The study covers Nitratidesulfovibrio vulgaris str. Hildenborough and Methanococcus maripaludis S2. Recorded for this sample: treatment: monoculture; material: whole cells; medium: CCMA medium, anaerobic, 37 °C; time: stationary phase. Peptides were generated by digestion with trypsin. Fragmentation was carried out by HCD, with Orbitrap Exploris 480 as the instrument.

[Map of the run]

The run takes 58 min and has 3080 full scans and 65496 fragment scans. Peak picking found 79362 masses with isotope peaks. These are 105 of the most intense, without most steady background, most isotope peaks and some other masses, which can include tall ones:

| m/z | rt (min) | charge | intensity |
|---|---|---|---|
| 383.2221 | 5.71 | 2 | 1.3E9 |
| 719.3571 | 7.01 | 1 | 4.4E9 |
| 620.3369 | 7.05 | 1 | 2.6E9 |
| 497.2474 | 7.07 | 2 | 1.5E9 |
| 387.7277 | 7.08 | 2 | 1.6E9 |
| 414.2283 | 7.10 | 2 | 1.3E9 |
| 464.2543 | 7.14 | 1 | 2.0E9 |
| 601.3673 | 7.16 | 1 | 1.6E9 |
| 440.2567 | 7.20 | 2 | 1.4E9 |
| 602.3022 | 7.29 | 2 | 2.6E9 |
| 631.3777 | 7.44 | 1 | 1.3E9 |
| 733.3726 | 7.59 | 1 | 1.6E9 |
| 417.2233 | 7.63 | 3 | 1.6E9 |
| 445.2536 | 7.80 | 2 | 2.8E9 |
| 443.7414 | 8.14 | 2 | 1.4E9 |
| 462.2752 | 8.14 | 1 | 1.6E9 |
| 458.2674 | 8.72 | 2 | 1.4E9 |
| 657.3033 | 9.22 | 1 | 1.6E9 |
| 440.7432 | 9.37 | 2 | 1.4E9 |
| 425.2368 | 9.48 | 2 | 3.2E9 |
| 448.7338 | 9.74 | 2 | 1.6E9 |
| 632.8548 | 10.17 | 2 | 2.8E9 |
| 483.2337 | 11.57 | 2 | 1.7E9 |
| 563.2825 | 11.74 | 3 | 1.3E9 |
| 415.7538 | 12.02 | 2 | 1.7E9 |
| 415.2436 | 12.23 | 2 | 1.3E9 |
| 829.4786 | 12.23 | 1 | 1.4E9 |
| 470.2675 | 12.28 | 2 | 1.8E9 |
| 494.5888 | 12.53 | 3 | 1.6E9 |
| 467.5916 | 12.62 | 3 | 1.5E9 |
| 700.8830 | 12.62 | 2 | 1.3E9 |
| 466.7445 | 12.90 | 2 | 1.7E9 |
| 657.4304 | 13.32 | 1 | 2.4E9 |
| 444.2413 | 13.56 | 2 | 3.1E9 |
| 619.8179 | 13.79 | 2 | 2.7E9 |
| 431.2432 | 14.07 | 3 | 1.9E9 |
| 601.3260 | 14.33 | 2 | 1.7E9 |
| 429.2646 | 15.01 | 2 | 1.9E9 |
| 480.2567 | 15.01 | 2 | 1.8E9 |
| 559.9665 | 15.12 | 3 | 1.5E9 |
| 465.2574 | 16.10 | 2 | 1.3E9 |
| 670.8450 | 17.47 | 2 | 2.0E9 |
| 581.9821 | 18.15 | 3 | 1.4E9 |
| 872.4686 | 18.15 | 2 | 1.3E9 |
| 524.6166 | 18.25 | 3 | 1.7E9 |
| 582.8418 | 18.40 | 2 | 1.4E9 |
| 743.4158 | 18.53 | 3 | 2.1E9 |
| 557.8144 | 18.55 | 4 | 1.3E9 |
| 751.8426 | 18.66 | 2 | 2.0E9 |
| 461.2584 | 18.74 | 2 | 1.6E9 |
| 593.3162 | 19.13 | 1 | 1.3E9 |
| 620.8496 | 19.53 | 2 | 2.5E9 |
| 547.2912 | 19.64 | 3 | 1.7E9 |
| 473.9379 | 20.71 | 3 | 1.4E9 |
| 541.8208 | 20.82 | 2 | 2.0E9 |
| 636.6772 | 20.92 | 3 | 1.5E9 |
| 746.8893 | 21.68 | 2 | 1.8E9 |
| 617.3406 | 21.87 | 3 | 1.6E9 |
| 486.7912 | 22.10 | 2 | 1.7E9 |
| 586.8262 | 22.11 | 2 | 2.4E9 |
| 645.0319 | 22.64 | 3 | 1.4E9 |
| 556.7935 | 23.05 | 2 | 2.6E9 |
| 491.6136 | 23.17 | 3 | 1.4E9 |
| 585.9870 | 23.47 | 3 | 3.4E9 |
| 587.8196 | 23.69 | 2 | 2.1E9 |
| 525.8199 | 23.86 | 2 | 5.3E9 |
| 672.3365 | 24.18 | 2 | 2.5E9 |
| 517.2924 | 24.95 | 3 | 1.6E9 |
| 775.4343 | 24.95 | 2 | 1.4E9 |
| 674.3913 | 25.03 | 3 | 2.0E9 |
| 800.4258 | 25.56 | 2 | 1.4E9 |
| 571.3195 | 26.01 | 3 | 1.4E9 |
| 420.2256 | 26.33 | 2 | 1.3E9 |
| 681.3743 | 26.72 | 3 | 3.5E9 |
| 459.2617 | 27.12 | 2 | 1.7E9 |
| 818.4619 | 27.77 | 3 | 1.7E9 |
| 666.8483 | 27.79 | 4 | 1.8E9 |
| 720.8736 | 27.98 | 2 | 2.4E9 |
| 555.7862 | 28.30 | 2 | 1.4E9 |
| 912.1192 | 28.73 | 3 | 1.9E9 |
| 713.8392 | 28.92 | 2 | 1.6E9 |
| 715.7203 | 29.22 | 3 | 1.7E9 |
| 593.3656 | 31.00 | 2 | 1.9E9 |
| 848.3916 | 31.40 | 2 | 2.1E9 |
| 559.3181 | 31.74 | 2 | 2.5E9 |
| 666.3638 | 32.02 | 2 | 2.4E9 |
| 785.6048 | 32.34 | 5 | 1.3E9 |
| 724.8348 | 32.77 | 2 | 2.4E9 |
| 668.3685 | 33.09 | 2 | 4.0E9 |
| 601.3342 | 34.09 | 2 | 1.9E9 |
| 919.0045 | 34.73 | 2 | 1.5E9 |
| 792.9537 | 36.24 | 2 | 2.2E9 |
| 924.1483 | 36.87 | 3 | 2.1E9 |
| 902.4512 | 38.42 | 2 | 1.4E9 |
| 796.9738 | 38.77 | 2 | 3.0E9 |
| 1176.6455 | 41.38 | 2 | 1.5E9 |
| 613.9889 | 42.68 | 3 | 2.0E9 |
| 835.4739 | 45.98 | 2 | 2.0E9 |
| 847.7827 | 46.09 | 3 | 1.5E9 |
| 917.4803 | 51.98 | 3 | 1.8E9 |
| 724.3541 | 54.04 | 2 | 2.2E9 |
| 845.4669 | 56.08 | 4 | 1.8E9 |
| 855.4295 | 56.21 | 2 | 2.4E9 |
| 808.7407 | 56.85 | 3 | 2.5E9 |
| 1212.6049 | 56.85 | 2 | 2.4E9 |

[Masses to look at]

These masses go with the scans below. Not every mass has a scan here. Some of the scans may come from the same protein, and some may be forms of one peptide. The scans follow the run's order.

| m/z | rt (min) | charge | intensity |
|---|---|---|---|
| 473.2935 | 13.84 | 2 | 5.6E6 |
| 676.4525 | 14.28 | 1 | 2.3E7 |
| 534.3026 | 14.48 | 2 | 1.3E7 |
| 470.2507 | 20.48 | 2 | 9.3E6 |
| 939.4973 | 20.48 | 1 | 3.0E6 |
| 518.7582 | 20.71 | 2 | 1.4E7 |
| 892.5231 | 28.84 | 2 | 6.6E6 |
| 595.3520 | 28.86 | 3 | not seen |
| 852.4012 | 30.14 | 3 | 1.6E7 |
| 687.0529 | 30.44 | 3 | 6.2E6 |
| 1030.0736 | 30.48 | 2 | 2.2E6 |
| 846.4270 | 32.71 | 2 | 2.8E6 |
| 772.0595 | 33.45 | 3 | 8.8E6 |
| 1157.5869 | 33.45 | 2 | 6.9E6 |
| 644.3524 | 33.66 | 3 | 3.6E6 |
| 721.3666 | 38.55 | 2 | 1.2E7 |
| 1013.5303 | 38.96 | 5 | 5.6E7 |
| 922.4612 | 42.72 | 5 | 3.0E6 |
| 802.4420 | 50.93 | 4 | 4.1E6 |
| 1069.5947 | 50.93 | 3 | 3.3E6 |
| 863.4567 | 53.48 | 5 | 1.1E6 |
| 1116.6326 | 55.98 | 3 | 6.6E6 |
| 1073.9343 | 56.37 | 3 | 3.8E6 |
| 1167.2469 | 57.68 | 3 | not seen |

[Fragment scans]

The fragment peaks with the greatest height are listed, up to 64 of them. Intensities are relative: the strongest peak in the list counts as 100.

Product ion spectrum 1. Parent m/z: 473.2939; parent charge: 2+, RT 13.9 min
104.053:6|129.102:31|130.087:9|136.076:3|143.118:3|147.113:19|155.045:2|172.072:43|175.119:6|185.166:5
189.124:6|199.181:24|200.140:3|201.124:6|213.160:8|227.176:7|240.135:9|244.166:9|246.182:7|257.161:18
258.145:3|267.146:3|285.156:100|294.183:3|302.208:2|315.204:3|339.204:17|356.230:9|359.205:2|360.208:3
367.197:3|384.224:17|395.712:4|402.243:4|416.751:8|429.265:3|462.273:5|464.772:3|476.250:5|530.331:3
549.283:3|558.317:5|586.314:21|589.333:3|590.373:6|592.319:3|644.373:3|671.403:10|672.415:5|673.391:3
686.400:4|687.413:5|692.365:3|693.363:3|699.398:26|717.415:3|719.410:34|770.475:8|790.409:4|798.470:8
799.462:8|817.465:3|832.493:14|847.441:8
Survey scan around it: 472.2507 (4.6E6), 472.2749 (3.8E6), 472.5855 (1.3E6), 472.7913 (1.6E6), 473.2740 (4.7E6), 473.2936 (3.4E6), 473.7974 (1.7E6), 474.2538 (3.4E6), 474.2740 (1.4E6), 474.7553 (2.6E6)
Putative peptide: IIEKFAPK
Match confidence: toss-up
Alternative assignments: LIEKFAPK [toss-up]
These differ only by I and L, which have the same mass.
Assignments for the leading candidate: y1+ 147.113; y2+ 244.166; y3+ 315.204; y4+ 462.273; y5+ 590.373; y6+ 719.410; y6++ 360.208; y7+ 832.493; y7++ 416.751; b2+ 227.176; y1-H2O+ 129.102; y1-NH3+ 130.087; a2+ 199.181; EKFA internal 476.250

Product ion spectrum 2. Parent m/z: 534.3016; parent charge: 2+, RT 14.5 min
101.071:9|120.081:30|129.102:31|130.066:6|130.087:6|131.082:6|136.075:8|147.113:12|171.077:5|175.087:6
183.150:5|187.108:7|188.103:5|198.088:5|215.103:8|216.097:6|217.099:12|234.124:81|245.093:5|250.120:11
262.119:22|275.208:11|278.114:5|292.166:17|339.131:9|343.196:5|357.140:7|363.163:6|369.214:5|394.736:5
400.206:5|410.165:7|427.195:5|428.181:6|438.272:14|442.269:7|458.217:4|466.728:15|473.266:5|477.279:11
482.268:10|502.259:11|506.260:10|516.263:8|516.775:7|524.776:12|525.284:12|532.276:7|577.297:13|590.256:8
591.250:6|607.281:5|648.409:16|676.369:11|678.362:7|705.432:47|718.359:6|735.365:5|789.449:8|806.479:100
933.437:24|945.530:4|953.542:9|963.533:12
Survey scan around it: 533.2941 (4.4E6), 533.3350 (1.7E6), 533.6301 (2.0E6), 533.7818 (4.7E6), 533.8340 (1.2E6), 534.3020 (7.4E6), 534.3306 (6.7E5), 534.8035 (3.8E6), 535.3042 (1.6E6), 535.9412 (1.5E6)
Putative peptide: NFTGPIYKK
Match confidence: near certain
Assignments: y1+ 147.113; y2+ 275.208; y3+ 438.272; y5+ 648.409; y6+ 705.432; y7+ 806.479; y8+ 953.542; y8++ 477.279; b2+ 262.119; b3+ 363.163; y1-H2O+ 129.102; y1-NH3+ 130.087; y7-NH3+ 789.449; y7-H2O++ 394.736; b2-NH3+ 245.093; a2+ 234.124; YK internal 292.166; TGPI internal 369.214; imm F 120.081; imm Y 136.075

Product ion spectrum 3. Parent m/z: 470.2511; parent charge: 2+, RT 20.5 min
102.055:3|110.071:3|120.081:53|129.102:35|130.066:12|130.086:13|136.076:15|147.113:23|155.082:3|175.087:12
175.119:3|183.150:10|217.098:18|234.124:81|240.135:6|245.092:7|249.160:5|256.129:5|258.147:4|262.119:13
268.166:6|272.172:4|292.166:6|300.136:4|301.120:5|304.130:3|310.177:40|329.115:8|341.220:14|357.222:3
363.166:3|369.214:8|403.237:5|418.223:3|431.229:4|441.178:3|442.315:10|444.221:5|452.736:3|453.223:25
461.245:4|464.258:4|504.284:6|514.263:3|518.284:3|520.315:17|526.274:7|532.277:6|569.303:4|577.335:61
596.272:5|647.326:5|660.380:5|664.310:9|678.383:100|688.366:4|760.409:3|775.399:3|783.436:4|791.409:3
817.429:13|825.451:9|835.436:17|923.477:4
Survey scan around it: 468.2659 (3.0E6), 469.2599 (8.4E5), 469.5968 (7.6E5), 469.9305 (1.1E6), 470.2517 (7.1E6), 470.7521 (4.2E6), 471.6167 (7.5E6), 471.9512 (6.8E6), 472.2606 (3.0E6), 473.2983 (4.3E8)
Against scan 2, the neutral mass is about 128.10 Da lighter. The peaks in common include scan 2's b2+, b3+ and y1+. Moved by the same mass: scan 2's y3+ to 310.177 (y2+ here), y5+ to 520.315 (y4+ here), y6+ to 577.335 (y5+ here), y7+ to 678.383 (y6+ here), y8+ to 825.451 (y7+ here).
Putative peptide: NFTGPIYK
Match confidence: near certain
Assignments: y1+ 147.113; y2+ 310.177; y4+ 520.315; y5+ 577.335; y6+ 678.383; y7+ 825.451; b2+ 262.119; b3+ 363.166; y1-H2O+ 129.102; y1-NH3+ 130.086; y2-H2O+ 292.166; b2-NH3+ 245.092; a2+ 234.124; parent-H2O++ 461.245; GP internal 155.082; TGP internal 256.129; GPI internal 268.166; TGPI internal 369.214; GPIY internal 431.229; imm F 120.081; imm Y 136.076

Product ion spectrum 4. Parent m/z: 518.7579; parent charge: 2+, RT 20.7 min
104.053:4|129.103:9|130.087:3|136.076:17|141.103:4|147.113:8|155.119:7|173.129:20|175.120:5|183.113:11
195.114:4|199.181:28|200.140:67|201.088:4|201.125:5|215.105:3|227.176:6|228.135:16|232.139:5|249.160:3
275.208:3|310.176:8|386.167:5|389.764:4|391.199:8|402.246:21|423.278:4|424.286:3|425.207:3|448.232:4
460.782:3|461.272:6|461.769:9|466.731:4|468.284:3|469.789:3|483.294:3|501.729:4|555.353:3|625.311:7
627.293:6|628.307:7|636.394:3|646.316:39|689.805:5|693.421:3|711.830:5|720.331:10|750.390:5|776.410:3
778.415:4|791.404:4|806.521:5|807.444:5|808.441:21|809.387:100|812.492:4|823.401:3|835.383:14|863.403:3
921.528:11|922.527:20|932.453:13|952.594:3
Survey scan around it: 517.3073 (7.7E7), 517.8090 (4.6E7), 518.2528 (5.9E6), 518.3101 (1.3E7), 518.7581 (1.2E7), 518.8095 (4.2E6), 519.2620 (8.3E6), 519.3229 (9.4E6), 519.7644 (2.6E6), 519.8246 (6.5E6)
Putative peptide: NLYEDGLGR
Match confidence: likely
Assignments: y1+ 175.120; y2+ 232.139; y4+ 402.246; y6+ 646.316; y7+ 809.387; b2+ 228.135; b3+ 391.199; y6-H2O+ 628.307; a2+ 200.140; imm Y 136.076

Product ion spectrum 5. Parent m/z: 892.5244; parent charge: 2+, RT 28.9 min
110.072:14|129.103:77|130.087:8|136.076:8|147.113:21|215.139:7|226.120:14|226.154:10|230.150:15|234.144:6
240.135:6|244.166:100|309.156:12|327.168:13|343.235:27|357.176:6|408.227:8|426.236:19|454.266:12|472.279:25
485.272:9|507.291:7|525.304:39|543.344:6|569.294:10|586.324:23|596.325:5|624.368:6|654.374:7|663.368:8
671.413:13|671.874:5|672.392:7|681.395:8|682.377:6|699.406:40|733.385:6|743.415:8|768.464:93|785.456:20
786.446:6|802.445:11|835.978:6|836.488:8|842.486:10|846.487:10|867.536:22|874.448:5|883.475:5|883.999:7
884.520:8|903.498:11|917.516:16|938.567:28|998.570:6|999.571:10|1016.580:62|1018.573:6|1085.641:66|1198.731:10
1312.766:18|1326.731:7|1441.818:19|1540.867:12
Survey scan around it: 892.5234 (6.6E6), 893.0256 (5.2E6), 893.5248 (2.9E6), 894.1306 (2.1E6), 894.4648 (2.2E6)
Putative peptide: ITKENIFAVPQTVVPK
Match confidence: near certain
Assignments: y1+ 147.113; y2+ 244.166; y5+ 543.344; y6+ 671.413; y7+ 768.464; y8+ 867.536; y9+ 938.567; y10+ 1085.641; y11+ 1198.731; y12+ 1312.766; y14++ 785.456; y15++ 835.978; b2+ 215.139; b3+ 343.235; b4+ 472.279; b5+ 586.324; b6+ 699.406; b7+ 846.487; b8+ 917.516; b9+ 1016.580; b12++ 671.874; b13+ 1441.818; b14+ 1540.867; y1-H2O+ 129.103; y1-NH3+ 130.087; y2-H2O+ 226.154; y6-NH3+ 654.374; b4-H2O+ 454.266; b5-NH3+ 569.294; b6-H2O+ 681.395; b6-NH3+ 682.377; b9-H2O+ 998.570; b12-NH3++ 663.368; parent-NH3++ 883.999; PQ internal 226.120; TK internal 230.150; PQT-H2O internal 309.156; PQT internal 327.168; ENI internal 357.176; VPQT internal 426.236; KENI internal 485.272; PQTVV internal 525.304

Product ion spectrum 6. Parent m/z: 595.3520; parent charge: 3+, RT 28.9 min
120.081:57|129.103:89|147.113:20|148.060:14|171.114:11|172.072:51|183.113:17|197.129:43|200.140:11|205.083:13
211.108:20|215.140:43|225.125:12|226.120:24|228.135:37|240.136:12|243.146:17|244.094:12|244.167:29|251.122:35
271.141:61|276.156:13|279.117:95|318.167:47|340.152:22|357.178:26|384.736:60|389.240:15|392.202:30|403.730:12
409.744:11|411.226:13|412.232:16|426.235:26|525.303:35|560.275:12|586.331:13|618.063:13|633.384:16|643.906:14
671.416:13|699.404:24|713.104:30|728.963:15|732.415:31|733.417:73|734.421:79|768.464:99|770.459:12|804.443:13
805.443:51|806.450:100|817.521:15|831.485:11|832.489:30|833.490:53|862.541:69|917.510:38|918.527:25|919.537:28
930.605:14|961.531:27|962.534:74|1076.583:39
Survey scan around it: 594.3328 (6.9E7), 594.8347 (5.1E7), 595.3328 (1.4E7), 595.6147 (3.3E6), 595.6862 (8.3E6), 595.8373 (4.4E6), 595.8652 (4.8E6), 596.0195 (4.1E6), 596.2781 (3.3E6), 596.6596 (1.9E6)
Same neutral mass as scan 5, in a different charge state and at about the same time. Shared peaks include that scan's b2+, b5+, b6+, b8+, y1+, y2+, y6+ and y7+.
Putative peptide: ITKENIFAVPQTVVPK
Match confidence: near certain
Assignments: y1+ 147.113; y2+ 244.167; y6+ 671.416; y7+ 768.464; y7++ 384.736; b2+ 215.140; b5+ 586.331; b6+ 699.404; b8+ 917.510; y1-H2O+ 129.103; b2-H2O+ 197.129; VPQT internal 426.235; PQTVV internal 525.303; imm F 120.081
Probable co-eluting peptide: LNEVTEILEK (2+, m/z 594.33): b2+ 228.135; y2+ 276.156; b3+ 357.178; y3+ 389.240; y6+ 732.415; y7+ 831.485

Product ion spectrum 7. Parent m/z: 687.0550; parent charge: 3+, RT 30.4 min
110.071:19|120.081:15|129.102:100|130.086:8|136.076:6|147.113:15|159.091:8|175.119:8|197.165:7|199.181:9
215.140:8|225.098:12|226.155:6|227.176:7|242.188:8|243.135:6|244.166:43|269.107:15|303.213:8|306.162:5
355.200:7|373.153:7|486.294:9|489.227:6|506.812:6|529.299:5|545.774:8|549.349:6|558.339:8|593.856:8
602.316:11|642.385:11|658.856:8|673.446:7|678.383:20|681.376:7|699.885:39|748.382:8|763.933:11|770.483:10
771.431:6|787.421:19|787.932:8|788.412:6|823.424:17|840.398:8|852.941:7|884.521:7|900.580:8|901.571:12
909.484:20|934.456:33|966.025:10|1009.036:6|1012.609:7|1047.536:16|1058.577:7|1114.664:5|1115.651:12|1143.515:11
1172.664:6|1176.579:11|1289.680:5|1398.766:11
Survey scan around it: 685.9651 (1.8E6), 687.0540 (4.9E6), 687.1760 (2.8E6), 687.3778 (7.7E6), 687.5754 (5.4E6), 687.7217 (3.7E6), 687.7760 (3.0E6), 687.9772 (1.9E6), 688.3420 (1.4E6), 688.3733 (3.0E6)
Putative peptide: KLLETGKIEIGEFDIEPK
Match confidence: near certain
Assignments: y1+ 147.113; y2+ 244.166; y4+ 486.294; y6+ 748.382; y8+ 934.456; y9+ 1047.536; y10+ 1176.579; y11+ 1289.680; y14++ 788.412; y15++ 852.941; y16++ 909.484; y17++ 966.025; b2+ 242.188; b6+ 642.385; b7+ 770.483; b9+ 1012.609; b9++ 506.812; b14++ 787.421; y1-H2O+ 129.102; y1-NH3+ 130.086; y2-H2O+ 226.155; y3-H2O+ 355.200; parent-NH3+++ 681.376; imm F 120.081

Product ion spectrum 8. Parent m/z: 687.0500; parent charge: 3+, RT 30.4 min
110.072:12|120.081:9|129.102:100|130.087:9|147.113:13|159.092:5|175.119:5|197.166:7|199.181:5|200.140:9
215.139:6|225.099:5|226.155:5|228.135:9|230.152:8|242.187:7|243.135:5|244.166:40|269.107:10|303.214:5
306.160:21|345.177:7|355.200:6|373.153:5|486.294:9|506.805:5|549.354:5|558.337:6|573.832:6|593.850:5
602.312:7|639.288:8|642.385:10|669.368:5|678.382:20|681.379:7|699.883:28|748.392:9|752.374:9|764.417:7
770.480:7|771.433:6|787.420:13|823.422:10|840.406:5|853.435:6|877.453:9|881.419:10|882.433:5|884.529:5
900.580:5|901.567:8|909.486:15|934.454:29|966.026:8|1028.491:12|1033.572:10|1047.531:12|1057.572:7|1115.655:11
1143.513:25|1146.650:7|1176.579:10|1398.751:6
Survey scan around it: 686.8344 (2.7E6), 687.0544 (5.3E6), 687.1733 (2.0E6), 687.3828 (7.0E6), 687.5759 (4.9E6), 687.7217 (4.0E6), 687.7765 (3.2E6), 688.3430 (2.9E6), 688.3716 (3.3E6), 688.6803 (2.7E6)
Same precursor as scan 7 and at about the same time. Recurring here: scan 7's y2+, y4+, y6+, y8+, y9+, y10+, y16++ and y17++.
Putative peptide: KLLETGKIEIGEFDIEPK
Match confidence: near certain
Assignments: y1+ 147.113; y2+ 244.166; y4+ 486.294; y6+ 748.392; y8+ 934.454; y9+ 1047.531; y10+ 1176.579; y16++ 909.486; y17++ 966.026; b2+ 242.187; b6+ 642.385; b7+ 770.480; b9++ 506.805; b14++ 787.420; y1-H2O+ 129.102; y1-NH3+ 130.087; y2-H2O+ 226.155; y3-H2O+ 355.200; parent-NH3+++ 681.379; imm F 120.081
Probable co-eluting peptide: TKDFEIFADMR (2+, m/z 686.84): y1+ 175.119; b2+ 230.152; y2+ 306.160; b3+ 345.177; y6+ 752.374; y7+ 881.419; y8+ 1028.491; y9+ 1143.513

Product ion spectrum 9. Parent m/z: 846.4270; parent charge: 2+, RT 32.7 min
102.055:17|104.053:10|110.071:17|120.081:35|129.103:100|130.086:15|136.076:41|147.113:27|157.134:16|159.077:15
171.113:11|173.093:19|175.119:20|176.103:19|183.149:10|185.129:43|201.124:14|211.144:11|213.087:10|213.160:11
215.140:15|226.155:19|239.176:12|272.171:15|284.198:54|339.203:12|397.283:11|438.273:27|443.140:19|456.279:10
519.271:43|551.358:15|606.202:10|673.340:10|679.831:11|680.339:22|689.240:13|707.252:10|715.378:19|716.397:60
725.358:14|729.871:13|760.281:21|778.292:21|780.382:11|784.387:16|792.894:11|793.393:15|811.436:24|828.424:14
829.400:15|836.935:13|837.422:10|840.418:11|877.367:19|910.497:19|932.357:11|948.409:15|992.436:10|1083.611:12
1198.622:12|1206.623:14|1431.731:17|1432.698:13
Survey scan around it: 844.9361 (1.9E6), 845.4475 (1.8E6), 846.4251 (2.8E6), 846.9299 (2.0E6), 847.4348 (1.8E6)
Putative peptide: unknown

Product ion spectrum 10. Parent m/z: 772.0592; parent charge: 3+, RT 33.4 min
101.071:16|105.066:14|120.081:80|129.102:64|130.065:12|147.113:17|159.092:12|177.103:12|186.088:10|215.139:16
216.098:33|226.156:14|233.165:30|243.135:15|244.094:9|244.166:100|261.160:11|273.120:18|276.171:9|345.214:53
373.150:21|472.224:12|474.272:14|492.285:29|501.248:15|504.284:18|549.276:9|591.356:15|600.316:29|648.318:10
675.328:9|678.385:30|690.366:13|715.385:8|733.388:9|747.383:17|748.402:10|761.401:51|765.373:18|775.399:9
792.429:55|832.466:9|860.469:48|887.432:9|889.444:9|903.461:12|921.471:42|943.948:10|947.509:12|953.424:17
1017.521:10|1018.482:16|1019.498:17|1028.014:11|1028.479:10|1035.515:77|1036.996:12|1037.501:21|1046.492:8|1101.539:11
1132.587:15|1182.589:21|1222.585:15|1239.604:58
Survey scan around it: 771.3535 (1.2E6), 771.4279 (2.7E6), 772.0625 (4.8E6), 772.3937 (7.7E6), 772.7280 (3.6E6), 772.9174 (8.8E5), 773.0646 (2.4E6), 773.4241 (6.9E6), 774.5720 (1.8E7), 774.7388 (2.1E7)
Putative peptide: IFKDWAVSQGFNENSVFTPK
Match confidence: near certain
Assignments: y1+ 147.113; y2+ 244.166; y3+ 345.214; y4+ 492.285; y5+ 591.356; y6+ 678.385; y7+ 792.429; y8+ 921.471; y9+ 1035.515; y10+ 1182.589; y11+ 1239.604; b2+ 261.160; b4+ 504.284; b5+ 690.366; b6+ 761.401; b7+ 860.469; b8+ 947.509; b10+ 1132.587; y1-H2O+ 129.102; y2-H2O+ 226.156; y4-H2O+ 474.272; y7-NH3+ 775.399; y8-H2O+ 903.461; y9-NH3+ 1018.482; y11-NH3+ 1222.585; y12-H2O++ 675.328; a2+ 233.165; QG internal 186.088; SQ internal 216.098; NE internal 244.094; SQG internal 273.120; FK internal 276.171; DWA internal 373.150; DWAV internal 472.224; KDWA internal 501.248; imm Q 101.071; imm F 120.081; imm W 159.092

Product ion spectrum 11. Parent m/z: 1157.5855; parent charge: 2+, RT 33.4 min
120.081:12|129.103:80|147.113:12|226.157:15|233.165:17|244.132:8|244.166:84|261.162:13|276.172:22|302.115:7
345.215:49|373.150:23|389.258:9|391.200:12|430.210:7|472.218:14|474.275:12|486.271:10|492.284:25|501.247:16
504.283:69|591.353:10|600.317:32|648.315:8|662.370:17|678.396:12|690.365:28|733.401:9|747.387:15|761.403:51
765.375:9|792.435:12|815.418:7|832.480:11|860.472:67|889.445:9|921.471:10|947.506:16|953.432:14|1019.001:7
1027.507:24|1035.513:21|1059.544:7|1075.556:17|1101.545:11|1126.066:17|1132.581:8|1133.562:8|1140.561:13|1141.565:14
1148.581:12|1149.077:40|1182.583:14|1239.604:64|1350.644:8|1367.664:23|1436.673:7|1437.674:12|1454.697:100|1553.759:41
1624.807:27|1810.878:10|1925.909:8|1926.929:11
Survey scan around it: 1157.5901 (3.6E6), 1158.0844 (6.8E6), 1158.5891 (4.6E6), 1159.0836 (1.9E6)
Same neutral mass as scan 10, in a different charge state and at about the same time. Shared peaks include that scan's y3+, y4+, y5+, y7+, y8+, y9+, y10+ and y11+.
Putative peptide: IFKDWAVSQGFNENSVFTPK
Match confidence: near certain
Assignments: y1+ 147.113; y2+ 244.166; y3+ 345.215; y4+ 492.284; y5+ 591.353; y7+ 792.435; y8+ 921.471; y9+ 1035.513; y10+ 1182.583; y11+ 1239.604; y12+ 1367.664; y13+ 1454.697; y14+ 1553.759; y15+ 1624.807; y16+ 1810.878; y17+ 1925.909; y18++ 1027.507; b2+ 261.162; b3+ 389.258; b4+ 504.283; b5+ 690.365; b6+ 761.403; b7+ 860.472; b8+ 947.506; b9+ 1075.556; b10+ 1132.581; y1-H2O+ 129.103; y2-H2O+ 226.157; y4-H2O+ 474.275; y12-NH3+ 1350.644; y13-H2O+ 1436.673; y13-NH3+ 1437.674; y18-NH3++ 1019.001; b4-H2O+ 486.271; a2+ 233.165; a5+ 662.370; a6+ 733.401; a7+ 832.480; parent-H2O++ 1148.581; parent-NH3++ 1149.077; KD internal 244.132; FK internal 276.172; DW internal 302.115; DWA internal 373.150; FKD internal 391.200; KDW internal 430.210; DWAV internal 472.218; KDWA internal 501.247; imm F 120.081

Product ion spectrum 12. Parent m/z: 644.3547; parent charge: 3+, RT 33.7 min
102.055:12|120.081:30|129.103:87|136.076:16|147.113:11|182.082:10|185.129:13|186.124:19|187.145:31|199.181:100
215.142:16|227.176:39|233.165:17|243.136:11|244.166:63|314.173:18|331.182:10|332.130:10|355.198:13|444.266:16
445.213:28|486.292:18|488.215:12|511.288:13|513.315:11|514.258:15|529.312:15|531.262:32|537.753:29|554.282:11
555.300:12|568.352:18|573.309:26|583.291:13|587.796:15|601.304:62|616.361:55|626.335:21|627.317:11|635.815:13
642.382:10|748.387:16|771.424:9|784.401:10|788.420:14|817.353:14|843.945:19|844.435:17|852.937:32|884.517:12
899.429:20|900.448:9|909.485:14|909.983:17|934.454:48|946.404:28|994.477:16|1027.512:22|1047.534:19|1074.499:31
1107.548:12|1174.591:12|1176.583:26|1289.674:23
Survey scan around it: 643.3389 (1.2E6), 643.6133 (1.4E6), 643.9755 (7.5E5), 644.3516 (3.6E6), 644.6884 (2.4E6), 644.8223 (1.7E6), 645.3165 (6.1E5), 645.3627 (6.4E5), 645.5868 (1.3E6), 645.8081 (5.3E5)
Relative to scan 8, the neutral mass is about 128.09 Da lighter. The peaks in common include that scan's y1+, y2+, y4+, y6+, y8+, y9+, y10+ and y16++. Moved by the same mass: scan 8's b7+ to 642.382 (b6+ here).
Putative peptide: LLETGKIEIGEFDIEPK
Match confidence: near certain
Assignments: y1+ 147.113; y2+ 244.166; y4+ 486.292; y6+ 748.387; y8+ 934.454; y9+ 1047.534; y10+ 1176.583; y11+ 1289.674; y14++ 788.420; y15++ 852.937; y16++ 909.485; b2+ 227.176; b6+ 642.382; b8+ 884.517; b15++ 844.435; y1-H2O+ 129.103; y3-H2O+ 355.198; y15-H2O++ 843.945; a2+ 199.181; imm E 102.055; imm F 120.081; y16++ isotope 909.983

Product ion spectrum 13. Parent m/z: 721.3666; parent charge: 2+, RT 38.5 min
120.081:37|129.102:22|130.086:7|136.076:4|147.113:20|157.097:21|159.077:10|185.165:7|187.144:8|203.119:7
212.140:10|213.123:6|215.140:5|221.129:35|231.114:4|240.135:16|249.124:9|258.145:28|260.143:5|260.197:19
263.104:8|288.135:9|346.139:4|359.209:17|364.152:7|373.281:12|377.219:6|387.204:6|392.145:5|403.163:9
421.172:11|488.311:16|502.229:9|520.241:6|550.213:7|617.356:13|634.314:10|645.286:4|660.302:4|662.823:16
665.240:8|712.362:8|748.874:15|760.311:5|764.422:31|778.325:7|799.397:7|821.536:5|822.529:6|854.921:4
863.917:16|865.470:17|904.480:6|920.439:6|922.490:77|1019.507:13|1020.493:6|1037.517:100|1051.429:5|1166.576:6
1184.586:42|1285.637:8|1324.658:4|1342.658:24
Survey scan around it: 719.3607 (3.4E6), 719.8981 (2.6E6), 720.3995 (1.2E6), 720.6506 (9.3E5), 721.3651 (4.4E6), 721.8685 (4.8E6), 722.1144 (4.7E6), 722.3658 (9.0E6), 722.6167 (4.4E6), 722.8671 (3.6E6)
Putative peptide: VGTFDGTFEDILK
Match confidence: near certain
Assignments: y1+ 147.113; y2+ 260.197; y3+ 373.281; y4+ 488.311; y5+ 617.356; y6+ 764.422; y7+ 865.470; y8+ 922.490; y9+ 1037.517; y10+ 1184.586; y11+ 1285.637; y12+ 1342.658; b2+ 157.097; b3+ 258.145; b5+ 520.241; y1-NH3+ 130.086; y8-H2O+ 904.480; y9-H2O+ 1019.507; y9-NH3+ 1020.493; y10-H2O+ 1166.576; y11-H2O++ 634.314; y12-H2O++ 662.823; b3-H2O+ 240.135; b4-H2O+ 387.204; b5-H2O+ 502.229; b7-H2O+ 660.302; b10-H2O+ 1051.429; a2+ 129.102; parent-H2O++ 712.362; GT internal 159.077; TF-CO internal 221.129; TF-H2O internal 231.114; TF internal 249.124; FD internal 263.104; TFD-H2O internal 346.139; TFD internal 364.152; FED internal 392.145; GTFD internal 421.172; imm F 120.081

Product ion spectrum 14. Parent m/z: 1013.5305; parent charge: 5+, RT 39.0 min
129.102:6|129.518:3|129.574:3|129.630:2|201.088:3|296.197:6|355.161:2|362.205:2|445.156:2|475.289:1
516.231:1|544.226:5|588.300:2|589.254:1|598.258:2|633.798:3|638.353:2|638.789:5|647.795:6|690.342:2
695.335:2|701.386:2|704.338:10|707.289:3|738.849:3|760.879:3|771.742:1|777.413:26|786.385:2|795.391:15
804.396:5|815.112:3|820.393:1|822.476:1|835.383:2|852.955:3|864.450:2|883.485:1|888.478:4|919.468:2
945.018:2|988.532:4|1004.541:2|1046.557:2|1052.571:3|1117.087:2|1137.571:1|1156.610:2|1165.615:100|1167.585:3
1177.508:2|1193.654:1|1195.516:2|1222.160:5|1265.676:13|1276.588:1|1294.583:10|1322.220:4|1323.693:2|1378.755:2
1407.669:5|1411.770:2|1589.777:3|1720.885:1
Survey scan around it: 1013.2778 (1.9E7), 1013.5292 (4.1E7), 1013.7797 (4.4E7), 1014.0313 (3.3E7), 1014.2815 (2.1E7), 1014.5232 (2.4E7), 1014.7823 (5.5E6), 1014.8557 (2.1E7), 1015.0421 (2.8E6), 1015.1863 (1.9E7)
Putative peptide: not identified
Some peaks fit a peptide that may have been co-isolated: AEEDVYKTGDSVLISIPEQSIAGHVAFGEGKLAYITGGK (4+, m/z 1013.28): b2+ 201.088; y4+ 362.205; b4+ 445.156; y5+ 475.289; b5+ 544.226; y6+ 638.353; b6+ 707.289; y8+ 822.476; b7+ 835.383; y12+ 1193.654; b11+ 1195.516; b12+ 1294.583; b13+ 1407.669

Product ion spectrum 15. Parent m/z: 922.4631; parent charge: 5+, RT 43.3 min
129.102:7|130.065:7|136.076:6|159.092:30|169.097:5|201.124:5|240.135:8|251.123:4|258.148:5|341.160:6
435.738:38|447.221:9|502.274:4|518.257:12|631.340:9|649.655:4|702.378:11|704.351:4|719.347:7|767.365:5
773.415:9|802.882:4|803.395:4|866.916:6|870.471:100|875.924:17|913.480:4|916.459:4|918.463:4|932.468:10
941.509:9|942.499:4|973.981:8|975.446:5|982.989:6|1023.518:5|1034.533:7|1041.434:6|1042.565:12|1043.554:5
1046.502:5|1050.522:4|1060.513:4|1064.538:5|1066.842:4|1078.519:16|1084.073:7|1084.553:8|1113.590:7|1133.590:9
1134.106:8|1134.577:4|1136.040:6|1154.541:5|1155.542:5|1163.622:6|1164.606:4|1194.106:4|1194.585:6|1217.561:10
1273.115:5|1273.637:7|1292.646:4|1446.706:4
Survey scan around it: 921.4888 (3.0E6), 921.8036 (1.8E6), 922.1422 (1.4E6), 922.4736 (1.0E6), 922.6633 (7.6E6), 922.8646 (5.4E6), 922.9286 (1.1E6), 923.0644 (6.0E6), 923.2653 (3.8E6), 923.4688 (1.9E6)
Putative peptide: unassigned

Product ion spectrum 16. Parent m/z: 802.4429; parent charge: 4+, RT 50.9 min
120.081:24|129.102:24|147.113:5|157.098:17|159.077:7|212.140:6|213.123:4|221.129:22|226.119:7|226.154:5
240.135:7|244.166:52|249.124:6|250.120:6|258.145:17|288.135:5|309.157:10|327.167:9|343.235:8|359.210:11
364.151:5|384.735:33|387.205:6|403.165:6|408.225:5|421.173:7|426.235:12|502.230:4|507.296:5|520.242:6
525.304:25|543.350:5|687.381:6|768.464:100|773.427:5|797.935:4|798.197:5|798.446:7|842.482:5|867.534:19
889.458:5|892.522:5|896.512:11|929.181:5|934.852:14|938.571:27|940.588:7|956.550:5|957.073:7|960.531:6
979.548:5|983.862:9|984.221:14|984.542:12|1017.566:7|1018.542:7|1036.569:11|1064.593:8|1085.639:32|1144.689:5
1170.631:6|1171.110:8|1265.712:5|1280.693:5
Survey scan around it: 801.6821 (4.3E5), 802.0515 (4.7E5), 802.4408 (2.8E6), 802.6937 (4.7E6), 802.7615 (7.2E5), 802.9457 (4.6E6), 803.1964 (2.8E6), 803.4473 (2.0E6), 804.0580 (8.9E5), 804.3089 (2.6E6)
Compared with scan 5, the neutral mass is about 1422.71 Da heavier. Recurring here: that scan's y1+, y2+, y5+, y7+, y8+, y9+ and y10+.
Putative peptide: VGTFDGTFEDILKITKENIFAVPQTVVPK
Match confidence: near certain
Assignments: y1+ 147.113; y2+ 244.166; y3+ 343.235; y5+ 543.350; y7+ 768.464; y7++ 384.735; y8+ 867.534; y9+ 938.571; y10+ 1085.639; y16++ 892.522; y24+++ 896.512; y25+++ 934.852; y28+++ 1036.569; b2+ 157.098; b3+ 258.145; b5+ 520.242; y2-H2O+ 226.154; b3-H2O+ 240.135; b4-H2O+ 387.205; b5-H2O+ 502.230; a2+ 129.102; parent-H2O++++ 797.935; GT internal 159.077; TF-CO internal 221.129; PQ internal 226.119; TF internal 249.124; PQT-H2O internal 309.157; PQT internal 327.167; TFD internal 364.151; GTFD internal 421.173; VPQT internal 426.235; PQTVV internal 525.304; imm F 120.081

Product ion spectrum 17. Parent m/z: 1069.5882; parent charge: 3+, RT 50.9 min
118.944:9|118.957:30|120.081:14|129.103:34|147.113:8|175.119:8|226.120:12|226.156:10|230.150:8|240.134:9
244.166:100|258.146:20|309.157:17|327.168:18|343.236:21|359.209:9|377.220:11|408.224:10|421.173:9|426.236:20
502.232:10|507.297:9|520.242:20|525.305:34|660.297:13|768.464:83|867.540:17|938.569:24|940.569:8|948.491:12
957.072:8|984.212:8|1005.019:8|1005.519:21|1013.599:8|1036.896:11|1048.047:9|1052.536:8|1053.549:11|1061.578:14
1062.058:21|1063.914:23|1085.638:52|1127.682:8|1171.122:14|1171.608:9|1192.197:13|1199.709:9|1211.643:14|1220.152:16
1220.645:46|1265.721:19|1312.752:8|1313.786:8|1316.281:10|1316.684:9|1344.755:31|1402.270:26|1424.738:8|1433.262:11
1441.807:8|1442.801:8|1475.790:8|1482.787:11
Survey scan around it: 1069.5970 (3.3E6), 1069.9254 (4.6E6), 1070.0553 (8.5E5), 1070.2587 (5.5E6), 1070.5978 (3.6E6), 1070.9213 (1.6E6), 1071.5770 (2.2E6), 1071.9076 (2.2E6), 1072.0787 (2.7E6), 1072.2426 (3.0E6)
Same neutral mass as scan 16, in a different charge state and at about the same time. Shared peaks include that scan's b5+, y1+, y2+, y3+, y7+, y8+, y9+ and y10+.
Putative peptide: VGTFDGTFEDILKITKENIFAVPQTVVPK
Match confidence: very likely
Assignments: y1+ 147.113; y2+ 244.166; y3+ 343.236; y7+ 768.464; y8+ 867.540; y9+ 938.569; y10+ 1085.638; y13+ 1441.807; b3+ 258.146; b5+ 520.242; b18++ 1005.019; b22++ 1220.152; y2-H2O+ 226.156; b3-H2O+ 240.134; b5-H2O+ 502.232; b7-H2O+ 660.297; b22-NH3++ 1211.643; a2+ 129.103; a3+ 230.150; parent-NH3+++ 1063.914; PQ internal 226.120; PQT-H2O internal 309.157; PQT internal 327.168; GTFD internal 421.173; VPQT internal 426.236; PQTVV internal 525.305; imm F 120.081; y13+ isotope 1442.801

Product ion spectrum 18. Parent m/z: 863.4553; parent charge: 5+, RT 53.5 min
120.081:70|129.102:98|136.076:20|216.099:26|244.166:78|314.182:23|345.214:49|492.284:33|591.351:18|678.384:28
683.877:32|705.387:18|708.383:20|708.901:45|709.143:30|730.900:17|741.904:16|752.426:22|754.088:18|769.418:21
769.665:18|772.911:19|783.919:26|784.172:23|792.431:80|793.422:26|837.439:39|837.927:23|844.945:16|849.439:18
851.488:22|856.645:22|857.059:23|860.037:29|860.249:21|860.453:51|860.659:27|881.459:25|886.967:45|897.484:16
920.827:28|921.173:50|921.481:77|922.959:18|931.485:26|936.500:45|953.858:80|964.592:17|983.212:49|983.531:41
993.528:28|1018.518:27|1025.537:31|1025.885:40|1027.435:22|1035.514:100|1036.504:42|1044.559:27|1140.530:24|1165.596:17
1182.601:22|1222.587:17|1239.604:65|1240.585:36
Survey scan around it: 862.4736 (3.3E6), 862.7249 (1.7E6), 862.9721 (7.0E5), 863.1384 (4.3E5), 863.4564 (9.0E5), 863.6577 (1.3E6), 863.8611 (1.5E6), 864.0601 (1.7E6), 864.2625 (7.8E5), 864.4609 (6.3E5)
Compared with scan 11, this peptide measures about 1999.08 Da heavier. Shared peaks include scan 11's y3+, y4+, y5+, y7+, y8+, y9+, y10+ and y11+.
Putative peptide: KANPEVLVIQHGEEEVVKIFKDWAVSQGFNENSVFTPK
Match confidence: near certain
Assignments: y2+ 244.166; y3+ 345.214; y4+ 492.284; y5+ 591.351; y6+ 678.384; y7+ 792.431; y8+ 921.481; y9+ 1035.514; y10+ 1182.601; y11+ 1239.604; b3+ 314.182; b7+ 752.426; b8+ 851.488; b9+ 964.592; b13++ 708.383; b14++ 772.911; b15++ 837.439; b16++ 886.967; b17++ 936.500; b20+++ 754.088; b24+++ 920.827; b25+++ 953.858; b27+++ 1025.537; b28+++ 1044.559; y1-H2O+ 129.102; y11-NH3+ 1222.587; y18-H2O++ 1018.518; parent-NH3^5 860.037; SQ internal 216.099; imm F 120.081

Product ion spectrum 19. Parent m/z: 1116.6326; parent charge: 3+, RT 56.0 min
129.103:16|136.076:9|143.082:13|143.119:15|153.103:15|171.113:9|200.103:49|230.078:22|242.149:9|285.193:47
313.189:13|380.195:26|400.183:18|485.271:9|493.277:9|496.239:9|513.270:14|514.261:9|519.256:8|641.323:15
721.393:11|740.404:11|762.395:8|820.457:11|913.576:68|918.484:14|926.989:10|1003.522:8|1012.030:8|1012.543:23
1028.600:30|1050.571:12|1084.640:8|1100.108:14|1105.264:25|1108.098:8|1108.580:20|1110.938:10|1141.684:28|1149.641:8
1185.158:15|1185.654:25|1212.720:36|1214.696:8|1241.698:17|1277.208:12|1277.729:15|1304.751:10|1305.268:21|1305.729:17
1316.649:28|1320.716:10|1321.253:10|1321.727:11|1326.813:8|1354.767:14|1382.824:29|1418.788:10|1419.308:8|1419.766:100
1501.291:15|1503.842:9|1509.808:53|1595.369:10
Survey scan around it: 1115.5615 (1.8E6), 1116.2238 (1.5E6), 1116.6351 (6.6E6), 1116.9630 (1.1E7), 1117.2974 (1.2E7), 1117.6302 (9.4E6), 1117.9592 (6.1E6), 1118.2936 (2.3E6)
Putative peptide: DNIGLQVGLNLEKEVETLGIALDPSLEVIKK
Match confidence: very likely
Assignments: y8+ 913.576; y9+ 1028.600; y10+ 1141.684; y11+ 1212.720; y13+ 1382.824; y24++ 1304.751; b2+ 230.078; b4+ 400.183; b5+ 513.270; b6+ 641.323; b7+ 740.404; b14++ 762.395; b17++ 926.989; b19++ 1012.030; y1-H2O+ 129.103; b5-NH3+ 496.239; b17-NH3++ 918.484; b19-NH3++ 1003.522; a5+ 485.271; parent-NH3+++ 1110.938; GIA internal 242.149

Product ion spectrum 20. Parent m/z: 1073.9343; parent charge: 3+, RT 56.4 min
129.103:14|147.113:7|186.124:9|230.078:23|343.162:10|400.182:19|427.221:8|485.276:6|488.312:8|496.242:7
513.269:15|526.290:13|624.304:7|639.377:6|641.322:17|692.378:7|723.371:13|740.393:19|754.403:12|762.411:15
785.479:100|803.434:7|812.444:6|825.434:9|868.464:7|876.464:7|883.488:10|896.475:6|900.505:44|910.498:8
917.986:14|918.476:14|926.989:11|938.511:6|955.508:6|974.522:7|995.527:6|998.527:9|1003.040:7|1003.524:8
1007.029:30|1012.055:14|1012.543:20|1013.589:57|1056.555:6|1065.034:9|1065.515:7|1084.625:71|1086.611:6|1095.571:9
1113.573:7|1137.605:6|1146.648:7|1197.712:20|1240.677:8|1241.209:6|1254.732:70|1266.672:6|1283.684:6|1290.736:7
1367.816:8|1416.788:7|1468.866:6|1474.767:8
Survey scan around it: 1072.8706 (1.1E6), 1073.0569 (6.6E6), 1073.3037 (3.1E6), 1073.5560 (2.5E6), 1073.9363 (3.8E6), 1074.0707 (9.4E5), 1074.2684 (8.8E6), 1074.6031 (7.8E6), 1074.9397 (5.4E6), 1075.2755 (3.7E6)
Against scan 19, the neutral mass is about 128.09 Da lighter. The peaks in common include that scan's b2+, b4+, b5+, b6+, b7+, b14++ and b17++. Moved by the same mass: scan 19's y8+ to 785.479 (y7+ here), y9+ to 900.505 (y8+ here), y10+ to 1013.589 (y9+ here), y11+ to 1084.625 (y10+ here), y13+ to 1254.732 (y12+ here).
Putative peptide: DNIGLQVGLNLEKEVETLGIALDPSLEVIK
Match confidence: near certain
Assignments: y1+ 147.113; y4+ 488.312; y7+ 785.479; y8+ 900.505; y9+ 1013.589; y10+ 1084.625; y11+ 1197.712; y12+ 1254.732; y13+ 1367.816; y14+ 1468.866; b2+ 230.078; b3+ 343.162; b4+ 400.182; b5+ 513.269; b6+ 641.322; b7+ 740.393; b9+ 910.498; b12+ 1266.672; b14++ 762.411; b16++ 876.464; b17++ 926.989; y1-H2O+ 129.103; y21-H2O++ 1146.648; b5-NH3+ 496.242; b6-NH3+ 624.304; b7-NH3+ 723.371; b15-NH3++ 803.434; b17-H2O++ 917.986; b17-NH3++ 918.476; b18-H2O++ 974.522; b19-H2O++ 1003.040; b19-NH3++ 1003.524; a5+ 485.276; PSLE internal 427.221; PSLEV internal 526.290; PSLEVI internal 639.377

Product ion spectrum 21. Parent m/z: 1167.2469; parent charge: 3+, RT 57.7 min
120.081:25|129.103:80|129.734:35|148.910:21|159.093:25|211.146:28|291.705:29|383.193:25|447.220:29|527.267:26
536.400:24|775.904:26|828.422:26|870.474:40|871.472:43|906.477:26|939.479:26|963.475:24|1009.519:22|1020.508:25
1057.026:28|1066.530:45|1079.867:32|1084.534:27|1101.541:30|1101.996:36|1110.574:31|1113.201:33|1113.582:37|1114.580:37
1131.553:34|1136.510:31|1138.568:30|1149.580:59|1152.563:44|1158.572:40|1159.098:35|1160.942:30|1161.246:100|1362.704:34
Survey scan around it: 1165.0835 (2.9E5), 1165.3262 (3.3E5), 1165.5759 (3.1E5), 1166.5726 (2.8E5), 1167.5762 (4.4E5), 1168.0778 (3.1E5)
Putative peptide: none found

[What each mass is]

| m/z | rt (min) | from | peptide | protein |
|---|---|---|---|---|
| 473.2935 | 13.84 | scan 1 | IIEKFAPK (I or L uncertain) | Dinuclear metal center YbgI/SA1388 family protein (Q6M164) |
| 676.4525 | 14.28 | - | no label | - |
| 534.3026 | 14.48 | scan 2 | NFTGPIYKK | Dinuclear metal center YbgI/SA1388 family protein (Q6M164) |
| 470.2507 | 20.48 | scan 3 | NFTGPIYK | Dinuclear metal center YbgI/SA1388 family protein (Q6M164) |
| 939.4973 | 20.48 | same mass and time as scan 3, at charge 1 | NFTGPIYK | Dinuclear metal center YbgI/SA1388 family protein (Q6M164) |
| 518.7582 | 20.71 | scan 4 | NLYEDGLGR (uncertain) | Dinuclear metal center YbgI/SA1388 family protein (Q6M164), if the peptide is right |
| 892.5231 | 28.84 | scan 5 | ITKENIFAVPQTVVPK | Dinuclear metal center YbgI/SA1388 family protein (Q6M164) |
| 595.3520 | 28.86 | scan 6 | ITKENIFAVPQTVVPK | Dinuclear metal center YbgI/SA1388 family protein (Q6M164) |
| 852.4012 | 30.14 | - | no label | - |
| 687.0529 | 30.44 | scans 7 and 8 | KLLETGKIEIGEFDIEPK | Rhodopsin-like GPCR superfamily:Beta-lactamase-like (Q6M041) |
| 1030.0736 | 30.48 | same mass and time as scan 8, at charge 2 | KLLETGKIEIGEFDIEPK | Rhodopsin-like GPCR superfamily:Beta-lactamase-like (Q6M041) |
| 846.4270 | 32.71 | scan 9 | no label | - |
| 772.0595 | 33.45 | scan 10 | IFKDWAVSQGFNENSVFTPK | Rhodopsin-like GPCR superfamily:Beta-lactamase-like (Q6M041) |
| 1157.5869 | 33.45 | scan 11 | IFKDWAVSQGFNENSVFTPK | Rhodopsin-like GPCR superfamily:Beta-lactamase-like (Q6M041) |
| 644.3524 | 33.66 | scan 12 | LLETGKIEIGEFDIEPK | Rhodopsin-like GPCR superfamily:Beta-lactamase-like (Q6M041) |
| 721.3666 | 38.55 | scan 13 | VGTFDGTFEDILK | Dinuclear metal center YbgI/SA1388 family protein (Q6M164) |
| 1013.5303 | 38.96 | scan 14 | no label | - |
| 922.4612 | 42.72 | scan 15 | no label | - |
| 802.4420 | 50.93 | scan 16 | VGTFDGTFEDILKITKENIFAVPQTVVPK | Dinuclear metal center YbgI/SA1388 family protein (Q6M164) |
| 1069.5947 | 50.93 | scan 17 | VGTFDGTFEDILKITKENIFAVPQTVVPK | Dinuclear metal center YbgI/SA1388 family protein (Q6M164) |
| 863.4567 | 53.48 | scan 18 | KANPEVLVIQHGEEEVVKIFKDWAVSQGFNENSVFTPK | Rhodopsin-like GPCR superfamily:Beta-lactamase-like (Q6M041) |
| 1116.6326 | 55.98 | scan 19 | DNIGLQVGLNLEKEVETLGIALDPSLEVIKK | Dinuclear metal center YbgI/SA1388 family protein (Q6M164) |
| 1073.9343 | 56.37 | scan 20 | DNIGLQVGLNLEKEVETLGIALDPSLEVIK | Dinuclear metal center YbgI/SA1388 family protein (Q6M164) |
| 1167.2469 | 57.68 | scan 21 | no label | - |

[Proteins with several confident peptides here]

- Scans 1, 2, 3, 5, 6, 13, 16, 17, 19 and 20: 8 peptides of Dinuclear metal center YbgI/SA1388 family protein (MMP0053, Q6M164). These scans cover residues 9-16, 23-53, 75-83 and 132-160 of its 246 residues. Scan 4 may belong here too.
- Scans 7, 8, 10, 11, 12 and 18: 4 peptides of Rhodopsin-like GPCR superfamily:Beta-lactamase-like (MMP0431, Q6M041). These scans cover residues 344-361 and 384-421 of its 433 residues.